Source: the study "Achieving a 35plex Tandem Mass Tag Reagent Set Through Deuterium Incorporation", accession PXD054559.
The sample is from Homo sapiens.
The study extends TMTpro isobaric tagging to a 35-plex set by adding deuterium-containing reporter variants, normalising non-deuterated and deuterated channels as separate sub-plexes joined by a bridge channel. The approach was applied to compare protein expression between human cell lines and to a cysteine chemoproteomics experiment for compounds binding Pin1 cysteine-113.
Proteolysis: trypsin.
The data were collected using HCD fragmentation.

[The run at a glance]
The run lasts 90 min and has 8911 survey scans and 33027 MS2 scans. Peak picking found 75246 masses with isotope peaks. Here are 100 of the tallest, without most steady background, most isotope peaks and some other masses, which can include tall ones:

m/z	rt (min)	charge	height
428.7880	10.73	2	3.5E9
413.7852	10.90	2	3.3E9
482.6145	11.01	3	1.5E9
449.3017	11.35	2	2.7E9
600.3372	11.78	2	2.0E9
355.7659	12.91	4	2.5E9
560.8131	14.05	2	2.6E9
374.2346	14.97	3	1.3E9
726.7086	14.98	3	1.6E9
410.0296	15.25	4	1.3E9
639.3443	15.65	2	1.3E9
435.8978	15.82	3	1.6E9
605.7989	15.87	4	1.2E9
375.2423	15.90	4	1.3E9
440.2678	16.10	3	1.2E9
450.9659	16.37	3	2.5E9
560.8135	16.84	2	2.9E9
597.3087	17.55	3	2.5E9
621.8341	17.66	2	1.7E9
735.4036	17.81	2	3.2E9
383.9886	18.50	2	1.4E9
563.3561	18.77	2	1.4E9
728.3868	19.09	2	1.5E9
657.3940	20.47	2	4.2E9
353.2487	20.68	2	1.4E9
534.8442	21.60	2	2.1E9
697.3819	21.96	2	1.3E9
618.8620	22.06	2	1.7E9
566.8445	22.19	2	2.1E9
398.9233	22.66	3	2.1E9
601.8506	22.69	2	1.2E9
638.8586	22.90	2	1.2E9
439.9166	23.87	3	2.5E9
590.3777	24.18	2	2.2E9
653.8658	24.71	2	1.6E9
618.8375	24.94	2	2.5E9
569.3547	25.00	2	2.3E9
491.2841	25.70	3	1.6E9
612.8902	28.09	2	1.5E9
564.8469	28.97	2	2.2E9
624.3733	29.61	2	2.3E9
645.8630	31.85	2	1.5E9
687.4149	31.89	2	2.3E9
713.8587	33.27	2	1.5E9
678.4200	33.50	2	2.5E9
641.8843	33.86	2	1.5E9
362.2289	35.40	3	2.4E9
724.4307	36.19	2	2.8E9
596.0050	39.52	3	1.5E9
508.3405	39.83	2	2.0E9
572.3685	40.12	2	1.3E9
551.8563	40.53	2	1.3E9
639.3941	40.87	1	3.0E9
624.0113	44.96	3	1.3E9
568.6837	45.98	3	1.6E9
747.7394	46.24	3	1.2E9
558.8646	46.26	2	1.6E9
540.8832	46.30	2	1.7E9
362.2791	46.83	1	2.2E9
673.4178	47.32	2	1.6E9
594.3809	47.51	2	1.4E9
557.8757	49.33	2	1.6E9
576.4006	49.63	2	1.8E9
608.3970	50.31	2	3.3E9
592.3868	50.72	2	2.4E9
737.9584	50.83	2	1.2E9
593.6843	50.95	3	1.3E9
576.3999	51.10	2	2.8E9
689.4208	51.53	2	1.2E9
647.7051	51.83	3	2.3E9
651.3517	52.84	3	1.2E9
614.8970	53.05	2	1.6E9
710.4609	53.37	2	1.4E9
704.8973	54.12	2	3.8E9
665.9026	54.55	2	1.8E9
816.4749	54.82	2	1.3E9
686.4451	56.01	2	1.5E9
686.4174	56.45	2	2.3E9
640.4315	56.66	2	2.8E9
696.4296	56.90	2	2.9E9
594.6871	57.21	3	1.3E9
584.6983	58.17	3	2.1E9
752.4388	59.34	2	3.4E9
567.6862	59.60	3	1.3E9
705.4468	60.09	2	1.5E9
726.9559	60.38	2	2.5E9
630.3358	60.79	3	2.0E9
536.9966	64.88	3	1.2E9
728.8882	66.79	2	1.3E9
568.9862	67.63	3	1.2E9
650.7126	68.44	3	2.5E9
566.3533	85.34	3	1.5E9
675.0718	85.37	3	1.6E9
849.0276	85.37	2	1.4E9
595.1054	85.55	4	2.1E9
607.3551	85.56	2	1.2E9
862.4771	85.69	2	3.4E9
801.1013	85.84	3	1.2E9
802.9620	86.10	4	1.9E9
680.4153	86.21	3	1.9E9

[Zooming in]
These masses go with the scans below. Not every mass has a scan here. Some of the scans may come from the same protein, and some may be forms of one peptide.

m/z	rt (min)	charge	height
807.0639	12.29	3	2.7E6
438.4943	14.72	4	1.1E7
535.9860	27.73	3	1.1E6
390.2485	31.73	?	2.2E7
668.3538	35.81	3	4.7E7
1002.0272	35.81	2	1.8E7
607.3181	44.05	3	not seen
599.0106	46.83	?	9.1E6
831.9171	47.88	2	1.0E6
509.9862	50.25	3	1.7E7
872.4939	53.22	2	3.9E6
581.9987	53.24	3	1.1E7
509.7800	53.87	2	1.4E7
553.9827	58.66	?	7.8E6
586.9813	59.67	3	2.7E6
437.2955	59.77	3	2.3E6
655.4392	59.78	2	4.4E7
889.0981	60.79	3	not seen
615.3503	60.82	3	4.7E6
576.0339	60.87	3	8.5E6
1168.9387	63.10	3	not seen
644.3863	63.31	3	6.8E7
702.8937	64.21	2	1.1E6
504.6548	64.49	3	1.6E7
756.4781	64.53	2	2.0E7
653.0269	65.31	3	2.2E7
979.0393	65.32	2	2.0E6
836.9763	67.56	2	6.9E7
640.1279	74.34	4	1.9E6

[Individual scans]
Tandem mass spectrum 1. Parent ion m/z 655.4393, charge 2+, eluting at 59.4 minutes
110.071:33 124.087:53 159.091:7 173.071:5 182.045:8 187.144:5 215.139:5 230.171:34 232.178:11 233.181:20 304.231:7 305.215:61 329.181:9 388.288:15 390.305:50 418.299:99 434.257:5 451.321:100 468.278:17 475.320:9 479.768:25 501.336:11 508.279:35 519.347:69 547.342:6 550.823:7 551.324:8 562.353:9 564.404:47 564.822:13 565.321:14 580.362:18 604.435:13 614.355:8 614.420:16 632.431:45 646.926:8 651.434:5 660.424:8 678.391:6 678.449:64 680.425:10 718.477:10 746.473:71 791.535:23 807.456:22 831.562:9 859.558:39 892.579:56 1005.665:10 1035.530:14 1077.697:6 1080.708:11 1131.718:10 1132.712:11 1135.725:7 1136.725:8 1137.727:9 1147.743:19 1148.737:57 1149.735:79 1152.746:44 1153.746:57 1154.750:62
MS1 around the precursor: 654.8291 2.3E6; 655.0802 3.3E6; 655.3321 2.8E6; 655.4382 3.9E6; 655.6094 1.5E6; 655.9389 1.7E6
Fragment assignments: {"y1": 451.321, "y2": 564.404, "y4": 678.449, "y5": 791.535, "y6": 892.579, "b1": 418.299, "b2": 519.347, "b3": 632.431, "b5": 746.473, "b6": 859.558, "b2-H2O": 501.336, "b3-H2O": 614.420, "a1": 390.305, "a3": 604.435, "a5": 718.477, "a6": 831.562, "precursor-NH3++": 646.926, "internal TI-CO": 187.144, "internal TI": 215.139, "internal TIGG": 329.181, "intact tag": 305.215}
Possible sequences:
1. (+304.21)-LTIGGIK(+304.21)	probable, 85%
From: Napsin-A (NAPSA, O96009)

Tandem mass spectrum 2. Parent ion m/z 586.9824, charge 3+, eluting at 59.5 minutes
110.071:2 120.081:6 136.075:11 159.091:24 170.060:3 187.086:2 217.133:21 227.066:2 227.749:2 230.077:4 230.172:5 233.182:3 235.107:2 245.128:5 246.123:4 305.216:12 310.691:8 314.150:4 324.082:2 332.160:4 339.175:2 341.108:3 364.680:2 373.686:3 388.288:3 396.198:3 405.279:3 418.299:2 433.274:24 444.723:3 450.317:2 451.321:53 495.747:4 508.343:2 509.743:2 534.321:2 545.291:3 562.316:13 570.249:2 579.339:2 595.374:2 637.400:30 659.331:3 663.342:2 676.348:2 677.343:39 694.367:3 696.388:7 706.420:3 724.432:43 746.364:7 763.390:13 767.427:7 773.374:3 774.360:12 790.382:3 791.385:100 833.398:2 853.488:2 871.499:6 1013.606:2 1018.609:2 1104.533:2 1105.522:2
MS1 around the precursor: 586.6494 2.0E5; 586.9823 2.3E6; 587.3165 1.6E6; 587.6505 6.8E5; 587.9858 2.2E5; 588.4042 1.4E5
Fragment assignments: {"y1": 451.321, "y2": 637.400, "y3": 724.432, "y4": 871.499, "b1": 433.274, "b2": 562.316, "b3": 677.343, "b4": 791.385, "y2-NH3++": 310.691, "y3-H2O": 706.420, "y4-H2O": 853.488, "b2-NH3": 545.291, "b3-H2O": 659.331, "b4-H2O": 773.374, "b4-NH3": 774.360, "b7-H2O": 1104.533, "b7-NH3": 1105.522, "a1": 405.279, "a2": 534.321, "a4": 763.390, "internal PF-CO": 217.133, "internal DN": 230.077, "internal FS": 235.107, "internal PF": 245.128, "internal PFS-H2O": 314.150, "internal PFS": 332.160, "immonium F": 120.081, "immonium W": 159.091, "intact tag": 305.216}
Possible sequences:
1. (+304.21)-QEDNPFSWK(+304.21)	confident, 99%
From: Solute carrier family 12 member 7 (SLC12A7, Q9Y666)

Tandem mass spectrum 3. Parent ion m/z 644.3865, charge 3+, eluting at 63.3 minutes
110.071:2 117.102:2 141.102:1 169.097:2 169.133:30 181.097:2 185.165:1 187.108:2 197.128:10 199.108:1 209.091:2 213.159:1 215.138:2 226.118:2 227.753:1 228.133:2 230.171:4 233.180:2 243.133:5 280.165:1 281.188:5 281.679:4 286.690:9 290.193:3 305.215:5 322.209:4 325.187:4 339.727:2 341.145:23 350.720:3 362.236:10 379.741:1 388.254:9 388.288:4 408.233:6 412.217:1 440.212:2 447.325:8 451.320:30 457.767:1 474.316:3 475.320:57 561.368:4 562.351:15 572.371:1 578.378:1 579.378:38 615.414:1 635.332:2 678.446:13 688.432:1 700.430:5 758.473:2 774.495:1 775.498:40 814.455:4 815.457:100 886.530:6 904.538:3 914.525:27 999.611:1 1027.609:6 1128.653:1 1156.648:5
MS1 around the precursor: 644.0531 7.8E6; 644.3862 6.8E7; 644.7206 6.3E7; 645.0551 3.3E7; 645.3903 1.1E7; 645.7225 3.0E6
Fragment assignments: {"y1": 451.320, "y2": 579.378, "y2++": 290.193, "y3": 678.446, "y3++": 339.727, "y4": 775.498, "y4++": 388.254, "y5": 904.538, "b1": 362.236, "b2": 475.320, "b3": 572.371, "b5": 700.430, "b6": 815.457, "b7": 914.525, "b8": 1027.609, "b9": 1156.648, "y2-H2O": 561.368, "y2-NH3": 562.351, "y2-NH3++": 281.679, "y4-NH3": 758.473, "y4-NH3++": 379.741, "y5-H2O": 886.530, "y6-H2O": 999.611, "a2": 447.325, "a9": 1128.653, "internal PA-CO": 141.102, "internal PA": 169.097, "internal PV-CO": 169.133, "internal VL-CO": 185.165, "internal PV": 197.128, "internal VL": 213.159, "internal LE-CO": 215.138, "internal PAG": 226.118, "internal VQ": 228.133, "internal LE": 243.133, "internal PVQ": 325.187, "internal PAGD": 341.145, "internal PAGDV": 440.212, "intact tag": 305.215}
Possible sequences:
1. (+304.21)-GLPAGDVLEPVQK(+304.21)	confident, 99%
From: Polypeptide N-acetylgalactosaminyltransferase 1 (GALNT1, Q10472)

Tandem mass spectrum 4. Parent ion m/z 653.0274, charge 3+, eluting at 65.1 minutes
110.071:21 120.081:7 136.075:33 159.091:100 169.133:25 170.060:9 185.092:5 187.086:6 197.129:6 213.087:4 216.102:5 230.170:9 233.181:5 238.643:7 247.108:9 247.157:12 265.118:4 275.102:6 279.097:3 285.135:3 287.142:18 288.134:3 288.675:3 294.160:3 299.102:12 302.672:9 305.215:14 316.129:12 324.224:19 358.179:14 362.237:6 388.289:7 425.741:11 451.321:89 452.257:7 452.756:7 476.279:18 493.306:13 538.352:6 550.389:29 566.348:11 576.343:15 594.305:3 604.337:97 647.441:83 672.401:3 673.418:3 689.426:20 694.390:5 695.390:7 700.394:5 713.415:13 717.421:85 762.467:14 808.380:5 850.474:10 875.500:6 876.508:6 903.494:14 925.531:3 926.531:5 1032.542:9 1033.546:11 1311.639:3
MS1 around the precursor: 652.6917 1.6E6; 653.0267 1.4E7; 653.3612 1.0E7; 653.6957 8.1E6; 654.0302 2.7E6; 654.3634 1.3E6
Fragment assignments: {"y1": 451.321, "y2": 550.389, "y3": 647.441, "y3++": 324.224, "y4": 762.467, "y5": 925.531, "b1": 362.237, "b2": 476.279, "b3": 604.337, "b4": 717.421, "b5": 903.494, "b6": 1032.542, "b4-NH3": 700.394, "a3": 576.343, "a4": 689.426, "a5": 875.500, "internal PV-CO": 169.133, "internal DP-CO": 185.092, "internal PV": 197.129, "internal DP": 213.087, "internal YD": 279.097, "internal WE-CO": 288.134, "internal WE": 316.129, "immonium Y": 136.075, "immonium W": 159.091, "intact tag": 305.215, "a5 13C": 876.508, "b6 13C": 1033.546}
Possible sequences:
1. (+304.21)-GNQLWEYDPVK(+304.21)	confident, 99%
From: Polypeptide N-acetylgalactosaminyltransferase 1 (GALNT1, Q10472)

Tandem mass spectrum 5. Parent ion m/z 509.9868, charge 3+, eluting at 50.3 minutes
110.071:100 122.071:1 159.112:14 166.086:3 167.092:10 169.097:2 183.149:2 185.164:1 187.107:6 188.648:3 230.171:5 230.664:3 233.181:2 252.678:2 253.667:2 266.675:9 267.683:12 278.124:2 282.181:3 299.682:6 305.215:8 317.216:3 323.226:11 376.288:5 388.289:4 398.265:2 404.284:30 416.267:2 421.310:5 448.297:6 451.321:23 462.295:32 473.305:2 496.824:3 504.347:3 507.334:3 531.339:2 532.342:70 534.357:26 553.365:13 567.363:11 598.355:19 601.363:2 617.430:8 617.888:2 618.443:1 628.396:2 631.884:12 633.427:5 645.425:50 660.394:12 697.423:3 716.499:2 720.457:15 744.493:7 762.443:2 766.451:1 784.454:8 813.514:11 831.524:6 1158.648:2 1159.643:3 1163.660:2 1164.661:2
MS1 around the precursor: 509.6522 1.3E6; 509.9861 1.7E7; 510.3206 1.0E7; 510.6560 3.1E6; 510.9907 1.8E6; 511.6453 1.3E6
Fragment assignments: {"y1": 451.321, "y2": 598.355, "y2++": 299.682, "y3": 697.423, "y4": 784.454, "b1": 404.284, "b2": 532.342, "b3": 645.425, "b4": 744.493, "b5": 831.524, "y2-CH4SO": 534.357, "y2-CH4SO++": 267.683, "y3-CH4SO": 633.427, "y4-CH4SO": 720.457, "y4-H2O": 766.451, "b3-NH3": 628.396, "b5-H2O": 813.514, "a1": 376.288, "a2": 504.347, "a3": 617.430, "a4": 716.499, "internal VS-CO": 159.112, "internal VS-H2O": 169.097, "internal VS": 187.107, "intact tag": 305.215}
Possible sequences:
1. (+304.21)-VQLVSVM(+15.99)K(+304.21)	confident, 99%
From: Neurochondrin (NCDN, Q9UBB6)

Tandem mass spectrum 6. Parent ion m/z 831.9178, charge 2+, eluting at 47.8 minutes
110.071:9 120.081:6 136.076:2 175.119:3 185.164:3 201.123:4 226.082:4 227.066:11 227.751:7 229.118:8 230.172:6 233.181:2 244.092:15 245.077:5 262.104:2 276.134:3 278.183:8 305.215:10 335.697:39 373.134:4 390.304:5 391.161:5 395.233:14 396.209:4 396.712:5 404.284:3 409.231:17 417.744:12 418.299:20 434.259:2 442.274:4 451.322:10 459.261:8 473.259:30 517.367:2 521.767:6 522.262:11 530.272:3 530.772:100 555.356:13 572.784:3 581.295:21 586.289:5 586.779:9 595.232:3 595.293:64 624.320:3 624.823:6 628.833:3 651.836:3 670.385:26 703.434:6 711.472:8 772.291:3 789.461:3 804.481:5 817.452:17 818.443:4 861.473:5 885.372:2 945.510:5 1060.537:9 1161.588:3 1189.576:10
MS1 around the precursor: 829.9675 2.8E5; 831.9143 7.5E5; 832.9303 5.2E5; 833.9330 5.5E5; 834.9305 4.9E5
Fragment assignments: {"y2": 262.104, "b1": 418.299, "b2": 555.356, "b3": 670.385, "b4": 817.452, "b5": 945.510, "b5++": 473.259, "b6": 1060.537, "b6++": 530.772, "b7": 1189.576, "b7++": 595.293, "b8++": 651.836, "y2-H2O": 244.092, "y2-NH3": 245.077, "b6-H2O++": 521.767, "b6-NH3++": 522.262, "b7-H2O++": 586.289, "b7-NH3++": 586.779, "a1": 390.304, "a4": 789.461, "a7": 1161.588, "internal VE-CO": 201.123, "internal VE": 229.118, "internal FQ": 276.134, "internal QDE": 373.134, "internal DFQ": 391.161, "immonium H": 110.071, "immonium F": 120.081, "intact tag": 305.215}
Possible sequences:
1. (+304.21)-LHDFQDEIVEN	confident, 99%
From: E3 ubiquitin-protein ligase BRE1A (RNF20, Q5VTR2)

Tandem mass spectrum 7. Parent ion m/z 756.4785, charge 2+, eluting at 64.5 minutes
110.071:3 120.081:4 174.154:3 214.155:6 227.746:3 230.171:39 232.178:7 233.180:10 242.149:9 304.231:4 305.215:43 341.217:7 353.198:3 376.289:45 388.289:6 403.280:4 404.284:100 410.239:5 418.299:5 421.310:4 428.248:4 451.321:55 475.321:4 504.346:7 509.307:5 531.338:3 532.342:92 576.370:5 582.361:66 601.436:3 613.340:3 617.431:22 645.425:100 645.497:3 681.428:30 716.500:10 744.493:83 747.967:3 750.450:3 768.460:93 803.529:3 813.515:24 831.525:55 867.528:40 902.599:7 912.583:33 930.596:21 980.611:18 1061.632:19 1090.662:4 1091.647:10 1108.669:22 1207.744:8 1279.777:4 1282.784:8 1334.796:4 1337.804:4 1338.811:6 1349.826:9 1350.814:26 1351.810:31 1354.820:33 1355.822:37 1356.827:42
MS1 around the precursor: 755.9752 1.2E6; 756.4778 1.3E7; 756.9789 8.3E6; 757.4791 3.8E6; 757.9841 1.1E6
Against scan 5, the neutral mass is about 16.00 Da lighter. Shared peaks include scan 5's b1, b2, b3, b4, b5 and y1. Moved by the same mass: that scan's y2 to 582.361, y3 to 681.428, y4 to 768.460.
Fragment assignments: {"y1": 451.321, "y2": 582.361, "y3": 681.428, "y4": 768.460, "y5": 867.528, "y6": 980.611, "y7": 1108.669, "b1": 404.284, "b2": 532.342, "b3": 645.425, "b4": 744.493, "b5": 831.525, "b6": 930.596, "b7": 1061.632, "y4-H2O": 750.450, "y7-H2O": 1090.662, "y7-NH3": 1091.647, "b5-H2O": 813.515, "b6-H2O": 912.583, "a1": 376.289, "a2": 504.346, "a3": 617.431, "a4": 716.500, "a5": 803.529, "a6": 902.599, "precursor-NH3++": 747.967, "internal QL-CO": 214.155, "internal QL": 242.149, "internal QLV": 341.217, "internal QLVS": 428.248, "intact tag": 305.215}
Possible sequences:
1. (+304.21)-VQLVSVMK(+304.21)	confident, 99%
From: Neurochondrin (NCDN, Q9UBB6)

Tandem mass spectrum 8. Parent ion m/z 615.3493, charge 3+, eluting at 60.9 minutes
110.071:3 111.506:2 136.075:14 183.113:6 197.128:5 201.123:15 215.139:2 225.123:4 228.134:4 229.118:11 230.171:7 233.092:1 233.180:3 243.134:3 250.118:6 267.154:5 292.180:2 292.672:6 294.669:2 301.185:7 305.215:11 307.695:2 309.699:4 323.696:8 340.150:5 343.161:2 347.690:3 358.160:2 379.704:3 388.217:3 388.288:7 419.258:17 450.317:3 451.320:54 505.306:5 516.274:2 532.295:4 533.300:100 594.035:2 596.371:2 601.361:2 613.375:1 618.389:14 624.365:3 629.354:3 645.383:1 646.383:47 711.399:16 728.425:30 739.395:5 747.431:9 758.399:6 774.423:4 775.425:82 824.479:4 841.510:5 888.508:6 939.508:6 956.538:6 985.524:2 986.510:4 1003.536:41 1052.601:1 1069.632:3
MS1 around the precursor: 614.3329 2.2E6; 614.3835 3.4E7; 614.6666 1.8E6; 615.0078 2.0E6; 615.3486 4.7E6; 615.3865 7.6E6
Fragment assignments: {"y1": 451.320, "y2++": 307.695, "y3": 728.425, "y4": 841.510, "y5": 956.538, "b1": 419.258, "b2": 533.300, "b3": 646.383, "b4": 775.425, "b5": 888.508, "b6": 1003.536, "y2-H2O": 596.371, "y3-NH3": 711.399, "y4-NH3": 824.479, "y5-NH3": 939.508, "y6-NH3": 1052.601, "b2-NH3": 516.274, "b3-NH3": 629.354, "b4-NH3": 758.399, "b6-H2O": 985.524, "b6-NH3": 986.510, "a2": 505.306, "a3": 618.389, "a4": 747.431, "internal ID-CO": 201.123, "internal LE-CO": 215.139, "internal LE-H2O": 225.123, "internal NL": 228.134, "internal ID": 229.118, "internal LE": 243.134, "internal EID-H2O": 340.150, "internal DLN": 343.161, "internal EID": 358.160, "immonium Y": 136.075, "intact tag": 305.215}
Possible sequences:
1. (+304.21)-NNLEIDLNYK(+304.21)	confident, 99%
From: Rho-associated protein kinase 1 (ROCK1, Q13464)

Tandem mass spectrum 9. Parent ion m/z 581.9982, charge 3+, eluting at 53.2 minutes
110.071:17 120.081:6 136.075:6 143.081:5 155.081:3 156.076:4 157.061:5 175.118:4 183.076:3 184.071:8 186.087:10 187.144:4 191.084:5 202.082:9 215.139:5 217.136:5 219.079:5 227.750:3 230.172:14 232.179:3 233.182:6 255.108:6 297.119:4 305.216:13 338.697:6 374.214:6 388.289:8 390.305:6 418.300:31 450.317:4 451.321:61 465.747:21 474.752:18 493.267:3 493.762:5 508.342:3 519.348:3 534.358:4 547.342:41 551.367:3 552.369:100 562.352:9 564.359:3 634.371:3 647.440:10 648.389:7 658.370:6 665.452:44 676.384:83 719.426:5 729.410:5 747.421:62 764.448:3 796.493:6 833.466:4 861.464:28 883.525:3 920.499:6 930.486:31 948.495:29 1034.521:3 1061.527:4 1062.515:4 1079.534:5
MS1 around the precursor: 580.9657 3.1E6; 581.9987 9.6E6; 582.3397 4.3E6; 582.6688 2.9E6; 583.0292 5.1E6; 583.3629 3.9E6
Fragment assignments: {"y1": 451.321, "y2": 552.369, "y3": 665.452, "y4": 796.493, "y5": 883.525, "b1": 418.300, "b2": 547.342, "b3": 676.384, "b4": 747.421, "b5": 861.464, "b6": 948.495, "b7": 1079.534, "y2-H2O": 534.358, "y3-H2O": 647.440, "b3-H2O": 658.370, "b4-H2O": 729.410, "b6-H2O": 930.486, "b7-H2O": 1061.527, "b7-NH3": 1062.515, "a1": 390.305, "a2": 519.348, "a3": 648.389, "a4": 719.426, "a5": 833.466, "a6": 920.499, "internal NS-H2O": 184.071, "internal AN": 186.087, "internal LT-CO": 187.144, "internal SM-CO": 191.084, "internal NS": 202.082, "internal LT": 215.139, "internal SM": 219.079, "intact tag": 305.216}
Possible sequences:
1. (+304.21)-LEEANSMLTK(+304.21)	confident, 99%
From: Rho-associated protein kinase 1 (ROCK1, Q13464)

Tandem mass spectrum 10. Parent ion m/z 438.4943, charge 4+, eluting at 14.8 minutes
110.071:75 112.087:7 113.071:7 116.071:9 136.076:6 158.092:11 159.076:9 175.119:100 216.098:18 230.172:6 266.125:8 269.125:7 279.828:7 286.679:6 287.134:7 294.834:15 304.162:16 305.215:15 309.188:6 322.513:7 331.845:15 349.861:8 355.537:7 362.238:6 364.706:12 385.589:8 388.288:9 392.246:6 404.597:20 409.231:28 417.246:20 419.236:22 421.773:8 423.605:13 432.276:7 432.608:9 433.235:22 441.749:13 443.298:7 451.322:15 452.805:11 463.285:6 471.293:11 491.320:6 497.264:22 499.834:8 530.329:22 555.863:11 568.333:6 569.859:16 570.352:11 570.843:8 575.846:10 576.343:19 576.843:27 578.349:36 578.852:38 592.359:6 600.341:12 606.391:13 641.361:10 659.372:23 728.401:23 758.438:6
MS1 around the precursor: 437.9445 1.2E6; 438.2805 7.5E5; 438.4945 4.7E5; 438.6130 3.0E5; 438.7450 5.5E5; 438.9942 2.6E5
Fragment assignments: {"y1": 175.119, "y2": 304.162, "y3": 417.246, "y4": 530.329, "y5": 659.372, "y6": 758.438, "b1": 362.238, "b2": 463.285, "b3": 600.341, "b4": 728.401, "b4++": 364.706, "b5++": 433.235, "b6++": 497.264, "b6+++": 331.845, "y1-NH3": 158.092, "y2-NH3": 287.134, "y5-H2O": 641.361, "internal HQ": 266.125, "immonium H": 110.071, "immonium R-NH3": 112.087, "intact tag": 305.215}
Possible sequences:
1. (+304.21)-GTHQHQVELIER	confident, 99%
From: E3 ubiquitin-protein ligase BRE1A (RNF20, Q5VTR2)

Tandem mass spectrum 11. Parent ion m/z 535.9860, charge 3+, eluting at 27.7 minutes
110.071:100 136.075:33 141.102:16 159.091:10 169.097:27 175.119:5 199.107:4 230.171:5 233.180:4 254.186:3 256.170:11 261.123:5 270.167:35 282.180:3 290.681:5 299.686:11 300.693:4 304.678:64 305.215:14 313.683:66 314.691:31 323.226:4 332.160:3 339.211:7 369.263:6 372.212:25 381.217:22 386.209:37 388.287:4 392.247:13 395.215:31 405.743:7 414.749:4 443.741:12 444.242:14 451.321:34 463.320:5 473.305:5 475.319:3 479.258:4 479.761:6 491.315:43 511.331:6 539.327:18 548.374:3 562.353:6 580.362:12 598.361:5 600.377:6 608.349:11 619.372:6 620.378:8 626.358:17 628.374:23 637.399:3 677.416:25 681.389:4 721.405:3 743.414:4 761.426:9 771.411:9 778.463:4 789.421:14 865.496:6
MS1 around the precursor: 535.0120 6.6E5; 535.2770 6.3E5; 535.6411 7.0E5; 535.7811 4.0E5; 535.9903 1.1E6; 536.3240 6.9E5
Fragment assignments: {"y1": 451.321, "y2": 580.362, "y3": 677.416, "y3++": 339.211, "y4": 778.463, "y5": 865.496, "b1": 392.247, "b2": 491.315, "b3": 628.374, "b3++": 314.691, "b5++": 414.749, "y2-H2O": 562.353, "b2-H2O": 473.305, "b5-H2O++": 405.743, "a2": 463.320, "a3": 600.377, "immonium H": 110.071, "intact tag": 305.215}
Possible sequences:
1. (+304.21)-SVHISTPEK(+304.21)	confident, 99%
From: Protein ITPRID2 (ITPRID2, P28290)

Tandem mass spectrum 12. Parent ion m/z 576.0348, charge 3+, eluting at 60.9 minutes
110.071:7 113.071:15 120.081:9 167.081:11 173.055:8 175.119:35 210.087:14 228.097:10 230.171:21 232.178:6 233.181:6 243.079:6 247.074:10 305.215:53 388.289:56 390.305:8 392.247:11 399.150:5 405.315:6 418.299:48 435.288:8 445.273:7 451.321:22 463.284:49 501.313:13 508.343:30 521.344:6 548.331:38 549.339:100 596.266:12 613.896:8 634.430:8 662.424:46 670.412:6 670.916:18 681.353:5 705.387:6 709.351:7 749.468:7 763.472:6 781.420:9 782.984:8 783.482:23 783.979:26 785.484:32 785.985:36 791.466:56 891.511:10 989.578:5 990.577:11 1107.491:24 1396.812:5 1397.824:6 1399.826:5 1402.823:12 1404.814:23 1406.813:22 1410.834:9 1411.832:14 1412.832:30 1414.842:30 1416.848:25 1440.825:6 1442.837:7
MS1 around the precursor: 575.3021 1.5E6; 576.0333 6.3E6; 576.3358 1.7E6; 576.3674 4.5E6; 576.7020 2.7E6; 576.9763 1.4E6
Fragment assignments: {"y1": 175.119, "y4": 501.313, "y8": 989.578, "b6++": 670.412, "immonium F": 120.081, "intact tag": 305.215}
Possible sequences:
1. (+304.21)-K(+304.21)VFLENVIR	possible, 55%
From: Histone H4 (H4C1, P62805), if the peptide is right

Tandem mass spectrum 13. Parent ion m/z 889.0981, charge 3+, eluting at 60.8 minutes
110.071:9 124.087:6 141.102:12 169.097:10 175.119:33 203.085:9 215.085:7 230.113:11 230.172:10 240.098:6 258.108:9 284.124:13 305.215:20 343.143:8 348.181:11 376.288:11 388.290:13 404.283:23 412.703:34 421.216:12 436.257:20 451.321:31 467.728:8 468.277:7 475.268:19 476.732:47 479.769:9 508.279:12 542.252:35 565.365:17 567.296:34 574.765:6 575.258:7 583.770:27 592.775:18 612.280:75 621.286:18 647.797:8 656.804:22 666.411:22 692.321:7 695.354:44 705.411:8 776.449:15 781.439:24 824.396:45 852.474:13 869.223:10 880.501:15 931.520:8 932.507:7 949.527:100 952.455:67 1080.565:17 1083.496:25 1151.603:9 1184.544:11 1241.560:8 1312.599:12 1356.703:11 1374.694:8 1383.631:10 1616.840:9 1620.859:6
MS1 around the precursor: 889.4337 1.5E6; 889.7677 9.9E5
Fragment assignments: {"y1": 451.321, "y2": 565.365, "y3": 666.411, "y4": 781.439, "y5": 852.474, "y6": 949.527, "y6++": 475.268, "y7": 1080.565, "y8": 1151.603, "b1": 436.257, "b2": 567.296, "b3": 695.354, "b4": 824.396, "b5": 952.455, "b6": 1083.496, "b7": 1184.544, "b8": 1241.560, "b9": 1312.599, "b10": 1383.631, "y6-H2O": 931.520, "y6-NH3": 932.507, "internal PA-CO": 141.102, "internal PA": 169.097, "internal AM": 203.085, "internal TGA": 230.113, "internal QE-H2O": 240.098, "internal QE": 258.108, "internal PAD": 284.124, "intact tag": 305.215}
Possible sequences:
1. (+304.21)-MMQEQMTGAAMAMPADTNK(+304.21)	confident, 99%
From: ER membrane protein complex subunit 3 (EMC3, Q9P0I2)

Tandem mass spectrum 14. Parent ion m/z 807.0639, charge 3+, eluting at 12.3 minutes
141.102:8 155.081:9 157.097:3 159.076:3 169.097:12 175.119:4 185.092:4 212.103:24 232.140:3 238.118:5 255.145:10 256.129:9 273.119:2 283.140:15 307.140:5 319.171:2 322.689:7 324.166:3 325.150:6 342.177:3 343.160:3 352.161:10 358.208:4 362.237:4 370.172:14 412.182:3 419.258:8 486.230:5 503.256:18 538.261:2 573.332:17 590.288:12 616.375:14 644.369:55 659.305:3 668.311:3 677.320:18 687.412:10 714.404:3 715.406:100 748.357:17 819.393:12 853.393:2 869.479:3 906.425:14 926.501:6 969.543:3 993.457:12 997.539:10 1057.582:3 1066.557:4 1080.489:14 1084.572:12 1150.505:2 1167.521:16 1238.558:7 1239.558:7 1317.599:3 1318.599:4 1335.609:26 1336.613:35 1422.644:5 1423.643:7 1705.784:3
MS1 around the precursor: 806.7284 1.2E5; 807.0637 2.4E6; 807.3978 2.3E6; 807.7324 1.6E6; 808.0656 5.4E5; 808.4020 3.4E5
Fragment assignments: {"y1": 175.119, "y2": 232.140, "y3": 319.171, "y5": 503.256, "y6": 590.288, "y7": 677.320, "y8": 748.357, "y9": 819.393, "y10": 906.425, "y11": 993.457, "y12": 1080.489, "y13": 1167.521, "y14": 1238.558, "y15": 1335.609, "y15++": 668.311, "y16": 1422.644, "b1": 362.237, "b2": 419.258, "b4": 573.332, "b5": 644.369, "b6": 715.406, "b8": 869.479, "b9": 926.501, "b10": 997.539, "b11": 1084.572, "y5-NH3": 486.230, "y7-H2O": 659.305, "y13-NH3": 1150.505, "y15-H2O": 1317.599, "b11-H2O": 1066.557, "a5": 616.375, "a6": 687.412, "a10": 969.543, "internal AP-CO": 141.102, "internal GP": 155.081, "internal SP-CO": 157.097, "internal AS": 159.076, "internal AP": 169.097, "internal SP": 185.092, "internal GPG": 212.103, "internal ASP-H2O": 238.118, "internal ASP": 256.129, "internal GGAS": 273.119, "internal GPGA": 283.140, "internal SPAS": 343.160, "internal PGGAS": 370.172, "y14 13C": 1239.558, "y15-H2O 13C": 1318.599, "y15 13C": 1336.613, "y16 13C": 1423.643}
Possible sequences:
1. (+304.21)-GGPGAAPGGASPASSSSAASSPSSGR	confident, 99%
From: Krueppel-like factor 16 (KLF16, Q9BXK1)

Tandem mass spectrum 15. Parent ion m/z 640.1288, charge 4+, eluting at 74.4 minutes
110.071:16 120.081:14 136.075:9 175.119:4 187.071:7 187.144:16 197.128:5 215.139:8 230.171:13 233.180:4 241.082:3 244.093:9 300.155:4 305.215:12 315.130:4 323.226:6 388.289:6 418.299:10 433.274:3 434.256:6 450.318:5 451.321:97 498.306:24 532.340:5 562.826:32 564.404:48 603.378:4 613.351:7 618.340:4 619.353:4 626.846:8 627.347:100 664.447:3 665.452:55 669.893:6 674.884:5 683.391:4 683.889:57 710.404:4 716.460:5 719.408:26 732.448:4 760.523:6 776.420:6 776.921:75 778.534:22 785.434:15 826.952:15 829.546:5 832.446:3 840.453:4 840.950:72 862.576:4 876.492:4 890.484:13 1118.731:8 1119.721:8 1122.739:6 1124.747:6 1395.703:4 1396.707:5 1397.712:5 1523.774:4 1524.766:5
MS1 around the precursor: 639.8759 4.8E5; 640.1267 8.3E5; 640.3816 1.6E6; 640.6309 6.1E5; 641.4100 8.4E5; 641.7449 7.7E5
Fragment assignments: {"y1": 451.321, "y2": 564.404, "y3": 665.452, "y4": 778.534, "b1": 434.256, "b3++": 498.306, "b4++": 562.826, "b5++": 627.347, "b6++": 683.889, "b7++": 719.408, "b8++": 776.921, "b9++": 840.950, "b10++": 890.484, "y4-H2O": 760.523, "b5-H2O++": 618.340, "b6-H2O++": 674.884, "b7-H2O++": 710.404, "internal AD": 187.071, "internal LT-CO": 187.144, "internal LT-H2O": 197.128, "internal LT": 215.139, "internal DQ": 244.093, "internal LAD": 300.155, "internal ADQ": 315.130, "intact tag": 305.215}
Possible sequences:
1. (+304.21)-EEK(+304.21)EELADQVLTLK(+304.21)	confident, 99%
From: E3 ubiquitin-protein ligase BRE1A (RNF20, Q5VTR2)

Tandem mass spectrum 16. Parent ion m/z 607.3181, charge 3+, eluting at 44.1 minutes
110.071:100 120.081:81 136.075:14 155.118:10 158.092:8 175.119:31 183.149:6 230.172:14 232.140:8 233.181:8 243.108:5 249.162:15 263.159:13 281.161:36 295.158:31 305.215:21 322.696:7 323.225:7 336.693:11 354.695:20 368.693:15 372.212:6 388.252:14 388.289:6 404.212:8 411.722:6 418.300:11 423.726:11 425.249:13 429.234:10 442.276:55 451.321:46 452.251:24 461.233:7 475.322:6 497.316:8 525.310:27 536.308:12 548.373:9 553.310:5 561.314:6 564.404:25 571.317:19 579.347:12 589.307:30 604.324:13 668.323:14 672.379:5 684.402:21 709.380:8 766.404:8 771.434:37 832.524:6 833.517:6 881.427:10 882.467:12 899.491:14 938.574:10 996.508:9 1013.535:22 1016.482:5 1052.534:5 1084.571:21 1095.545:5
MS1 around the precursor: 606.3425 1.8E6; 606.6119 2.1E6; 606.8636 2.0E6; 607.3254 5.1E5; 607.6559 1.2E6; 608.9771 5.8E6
Fragment assignments: {"y1": 175.119, "y2": 232.140, "y4": 442.276, "y5": 571.317, "y6": 684.402, "y7": 771.434, "y8": 899.491, "y9": 1013.535, "y10": 1084.571, "b1": 452.251, "b2": 589.307, "b2++": 295.158, "b3++": 368.693, "b4++": 404.212, "b5++": 461.233, "y1-NH3": 158.092, "y4-NH3": 425.249, "y5-H2O": 553.310, "y8-NH3": 882.467, "y9-NH3": 996.508, "b2-CH4SO": 525.310, "b3-CH4SO": 672.379, "a2": 561.314, "internal NQ": 243.108, "immonium H": 110.071, "immonium F": 120.081, "intact tag": 305.215}
Possible sequences:
1. (+304.21)-M(+15.99)HFANQSIEPLGR	confident, 99%
From: Cilia- and flagella-associated protein 36 (CFAP36, Q96G28)

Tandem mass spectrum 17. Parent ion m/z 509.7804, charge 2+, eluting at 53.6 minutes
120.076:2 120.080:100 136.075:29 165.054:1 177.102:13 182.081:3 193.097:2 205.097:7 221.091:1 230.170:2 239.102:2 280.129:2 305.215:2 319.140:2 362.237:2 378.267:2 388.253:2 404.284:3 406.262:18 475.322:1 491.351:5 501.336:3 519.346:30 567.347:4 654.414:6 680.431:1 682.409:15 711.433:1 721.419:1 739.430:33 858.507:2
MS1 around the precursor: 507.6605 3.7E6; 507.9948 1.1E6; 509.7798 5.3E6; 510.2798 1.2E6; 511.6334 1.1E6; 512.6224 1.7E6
Fragment assignments: {"y3": 280.129, "b1": 406.262, "b2": 519.346, "b3": 682.409, "b4": 739.430, "y4-H2O": 319.140, "b2-H2O": 501.336, "b4-H2O": 721.419, "a1": 378.267, "a2": 491.351, "a3": 654.414, "a4": 711.433, "internal GF-CO": 177.102, "internal YG-CO": 193.097, "internal GF": 205.097, "internal YG": 221.091, "immonium F": 120.080, "immonium Y": 136.075, "intact tag": 305.215}
Possible sequences:
1. (+304.21)-TLYGFGG	probable, 85%
From: Histone H4 (H4C1, P62805)

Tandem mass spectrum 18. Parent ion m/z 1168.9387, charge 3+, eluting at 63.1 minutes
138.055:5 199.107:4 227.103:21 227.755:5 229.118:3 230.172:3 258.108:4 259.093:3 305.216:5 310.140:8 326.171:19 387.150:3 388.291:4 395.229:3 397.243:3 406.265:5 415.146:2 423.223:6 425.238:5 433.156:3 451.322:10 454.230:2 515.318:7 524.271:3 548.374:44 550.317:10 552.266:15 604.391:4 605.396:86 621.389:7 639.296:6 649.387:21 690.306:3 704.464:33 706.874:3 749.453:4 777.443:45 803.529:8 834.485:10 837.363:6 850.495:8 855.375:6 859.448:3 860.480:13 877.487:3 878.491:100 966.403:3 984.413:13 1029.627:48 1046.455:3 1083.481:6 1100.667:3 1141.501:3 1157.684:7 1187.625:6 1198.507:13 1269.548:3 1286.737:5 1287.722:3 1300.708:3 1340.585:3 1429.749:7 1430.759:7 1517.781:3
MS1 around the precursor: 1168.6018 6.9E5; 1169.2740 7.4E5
Fragment assignments: {"y1": 451.322, "y2": 548.374, "y3": 605.396, "y4": 704.464, "y5": 803.529, "y7": 1029.627, "y7++": 515.318, "y8": 1100.667, "y9": 1157.684, "y10": 1286.737, "b1": 406.265, "b3": 550.317, "b4": 649.387, "b5": 777.443, "b6": 878.491, "b9": 1187.625, "b10": 1300.708, "b11": 1429.749, "b6-H2O": 860.480, "a4": 621.389, "a5": 749.453, "a6": 850.495, "internal TP": 199.107, "internal PE": 227.103, "internal DL": 229.118, "internal DAA": 258.108, "internal EE": 259.093, "internal PPD": 310.140, "internal PDL": 326.171, "internal DAAE": 387.150, "internal PPDL": 423.223, "internal PEVV": 425.238, "internal ESSE": 433.156, "internal PPDLE": 552.266, "internal PPDLES": 639.296, "intact tag": 305.216, "b11 13C": 1430.759}
Possible sequences:
1. (+304.21)-TGSVQTPPDLESSEEVDAAEGAPEVVGPK(+304.21) picked at isotope +1	confident, 99%
From: Protein ITPRID2 (ITPRID2, P28290)

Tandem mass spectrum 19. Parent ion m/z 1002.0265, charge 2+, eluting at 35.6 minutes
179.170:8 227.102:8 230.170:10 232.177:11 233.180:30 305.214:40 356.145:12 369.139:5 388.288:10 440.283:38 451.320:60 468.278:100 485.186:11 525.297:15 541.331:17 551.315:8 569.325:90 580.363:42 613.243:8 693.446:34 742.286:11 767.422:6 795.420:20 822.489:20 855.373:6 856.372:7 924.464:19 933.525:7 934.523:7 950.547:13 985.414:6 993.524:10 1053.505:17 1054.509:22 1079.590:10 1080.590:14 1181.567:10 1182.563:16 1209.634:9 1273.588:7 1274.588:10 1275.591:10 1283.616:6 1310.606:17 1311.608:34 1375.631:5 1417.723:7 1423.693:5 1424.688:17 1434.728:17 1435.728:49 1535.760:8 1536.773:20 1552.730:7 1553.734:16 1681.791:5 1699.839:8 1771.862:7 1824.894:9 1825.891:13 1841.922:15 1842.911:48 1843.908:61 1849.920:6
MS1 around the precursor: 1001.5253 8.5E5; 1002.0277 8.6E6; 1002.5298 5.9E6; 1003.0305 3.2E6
Fragment assignments: {"y1": 451.320, "y2": 580.363, "y3": 693.446, "y4": 822.489, "y5": 950.547, "y6": 1079.590, "y9": 1434.728, "b1": 468.278, "b2": 569.325, "b4": 795.420, "b5": 924.464, "b6": 1053.505, "b7": 1181.567, "b8": 1310.606, "b9": 1423.693, "b10": 1552.730, "y5-NH3": 933.525, "b2-H2O": 551.315, "a1": 440.283, "a2": 541.331, "a4": 767.422, "internal PE": 227.102, "internal PEE": 356.145, "internal PEEE": 485.186, "internal PEEEQ": 613.243, "internal PEEEQE": 742.286, "intact tag": 305.214, "y5-NH3 13C": 934.523, "b6 13C": 1054.509}
Possible sequences:
1. (+304.21)-YTPEEEQELEK(+304.21)	confident, 99%
From: Protein ITPRID2 (ITPRID2, P28290)

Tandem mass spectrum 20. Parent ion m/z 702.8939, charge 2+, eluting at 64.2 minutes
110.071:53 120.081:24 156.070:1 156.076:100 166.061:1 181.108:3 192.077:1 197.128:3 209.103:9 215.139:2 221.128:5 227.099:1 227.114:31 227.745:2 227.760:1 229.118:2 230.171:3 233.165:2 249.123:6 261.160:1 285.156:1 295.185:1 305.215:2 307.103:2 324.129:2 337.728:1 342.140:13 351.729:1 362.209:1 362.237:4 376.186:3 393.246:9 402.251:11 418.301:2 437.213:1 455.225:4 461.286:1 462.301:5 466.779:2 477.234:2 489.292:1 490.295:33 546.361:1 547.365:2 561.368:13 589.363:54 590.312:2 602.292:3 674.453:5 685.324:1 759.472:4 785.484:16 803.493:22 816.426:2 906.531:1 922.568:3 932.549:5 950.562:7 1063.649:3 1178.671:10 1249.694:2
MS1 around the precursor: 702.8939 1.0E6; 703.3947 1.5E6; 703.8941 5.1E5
Fragment assignments: {"y1": 156.076, "y2": 227.114, "y3": 342.140, "y4": 455.225, "y5": 602.292, "y7": 816.426, "b1": 362.237, "b2": 490.295, "b3": 589.363, "b5": 803.493, "b6": 950.562, "b7": 1063.649, "b8": 1178.671, "y2-H2O": 209.103, "y3-H2O": 324.129, "y4-H2O": 437.213, "y6-H2O": 685.324, "b5-H2O": 785.484, "b6-H2O": 932.549, "a2": 462.301, "a3": 561.368, "a6": 922.568, "internal IT-H2O": 197.128, "internal IT": 215.139, "internal TF-CO": 221.128, "internal LD": 229.118, "internal FL-CO": 233.165, "internal TF": 249.123, "internal FL": 261.160, "internal ITF": 362.209, "internal FLD": 376.186, "internal TFLD": 477.234, "immonium H": 110.071, "immonium F": 120.081, "intact tag": 305.215}
Possible sequences:
1. (+304.21)-GQVITFLDAH	confident, 99%
From: Polypeptide N-acetylgalactosaminyltransferase 1 (GALNT1, Q10472) (or a close relative)

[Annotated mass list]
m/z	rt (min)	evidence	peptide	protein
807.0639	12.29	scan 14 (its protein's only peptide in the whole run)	(+304.21)-GGPGAAPGGASPASSSSAASSPSSGR	KLF16 (rests on one peptide)
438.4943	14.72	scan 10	(+304.21)-GTHQHQVELIER	RNF20
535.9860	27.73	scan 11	(+304.21)-SVHISTPEK(+304.21)	ITPRID2
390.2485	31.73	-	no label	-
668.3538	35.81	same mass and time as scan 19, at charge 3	(+304.21)-YTPEEEQELEK(+304.21)	ITPRID2
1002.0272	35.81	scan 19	(+304.21)-YTPEEEQELEK(+304.21)	ITPRID2
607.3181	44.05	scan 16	(+304.21)-M(+15.99)HFANQSIEPLGR	CFAP36
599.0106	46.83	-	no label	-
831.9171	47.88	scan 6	(+304.21)-LHDFQDEIVEN	RNF20
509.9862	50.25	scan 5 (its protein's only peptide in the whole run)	(+304.21)-VQLVSVM(+15.99)K(+304.21)	NCDN (rests on one peptide)
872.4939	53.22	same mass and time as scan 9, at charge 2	(+304.21)-LEEANSMLTK(+304.21)	ROCK1
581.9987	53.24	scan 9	(+304.21)-LEEANSMLTK(+304.21)	ROCK1
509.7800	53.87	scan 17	(+304.21)-TLYGFGG	H4C1
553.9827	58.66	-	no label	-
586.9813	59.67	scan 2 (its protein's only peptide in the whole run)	(+304.21)-QEDNPFSWK(+304.21)	SLC12A7 (rests on one peptide)
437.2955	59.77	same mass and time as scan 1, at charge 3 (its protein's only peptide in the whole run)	(+304.21)-LTIGGIK(+304.21)	NAPSA (rests on one peptide)
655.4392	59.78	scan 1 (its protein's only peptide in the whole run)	(+304.21)-LTIGGIK(+304.21)	NAPSA (rests on one peptide)
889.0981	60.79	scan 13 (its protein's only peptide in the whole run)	(+304.21)-MMQEQMTGAAMAMPADTNK(+304.21)	EMC3 (rests on one peptide)
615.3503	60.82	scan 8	(+304.21)-NNLEIDLNYK(+304.21)	ROCK1
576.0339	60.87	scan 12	(+304.21)-K(+304.21)VFLENVIR (uncertain)	H4C1, if the peptide is right
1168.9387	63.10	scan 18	(+304.21)-TGSVQTPPDLESSEEVDAAEGAPEVVGPK(+304.21) picked at isotope +1	ITPRID2
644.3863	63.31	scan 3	(+304.21)-GLPAGDVLEPVQK(+304.21)	GALNT1
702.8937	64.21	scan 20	(+304.21)-GQVITFLDAH	GALNT1 (or a close relative)
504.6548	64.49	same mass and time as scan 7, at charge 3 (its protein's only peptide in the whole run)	(+304.21)-VQLVSVMK(+304.21)	NCDN (rests on one peptide)
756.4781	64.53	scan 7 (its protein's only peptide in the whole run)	(+304.21)-VQLVSVMK(+304.21)	NCDN (rests on one peptide)
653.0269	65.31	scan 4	(+304.21)-GNQLWEYDPVK(+304.21)	GALNT1
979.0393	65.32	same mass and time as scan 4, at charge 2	(+304.21)-GNQLWEYDPVK(+304.21)	GALNT1
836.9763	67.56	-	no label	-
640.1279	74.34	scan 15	(+304.21)-EEK(+304.21)EELADQVLTLK(+304.21)	RNF20

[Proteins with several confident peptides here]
- Scans 3, 4 and 20: 3 peptides of Polypeptide N-acetylgalactosaminyltransferase 1 (GALNT1, Q10472). These scans cover residues 41-53, 202-211 and 502-512 of its 559 residues. 1 of the peptides could also come from a close relative.
- Scans 6, 10 and 15: 3 peptides of E3 ubiquitin-protein ligase BRE1A (RNF20, Q5VTR2). These scans cover residues 414-425, 779-792 and 858-868 of its 975 residues.
- Scans 8 and 9: 2 peptides of Rho-associated protein kinase 1 (ROCK1, Q13464). These scans cover residues 667-676 and 941-950 of its 1354 residues.
- Scans 11, 18 and 19: 3 peptides of Protein ITPRID2 (ITPRID2, P28290). These scans cover residues 437-445, 775-785 and 1163-1191 of its 1259 residues.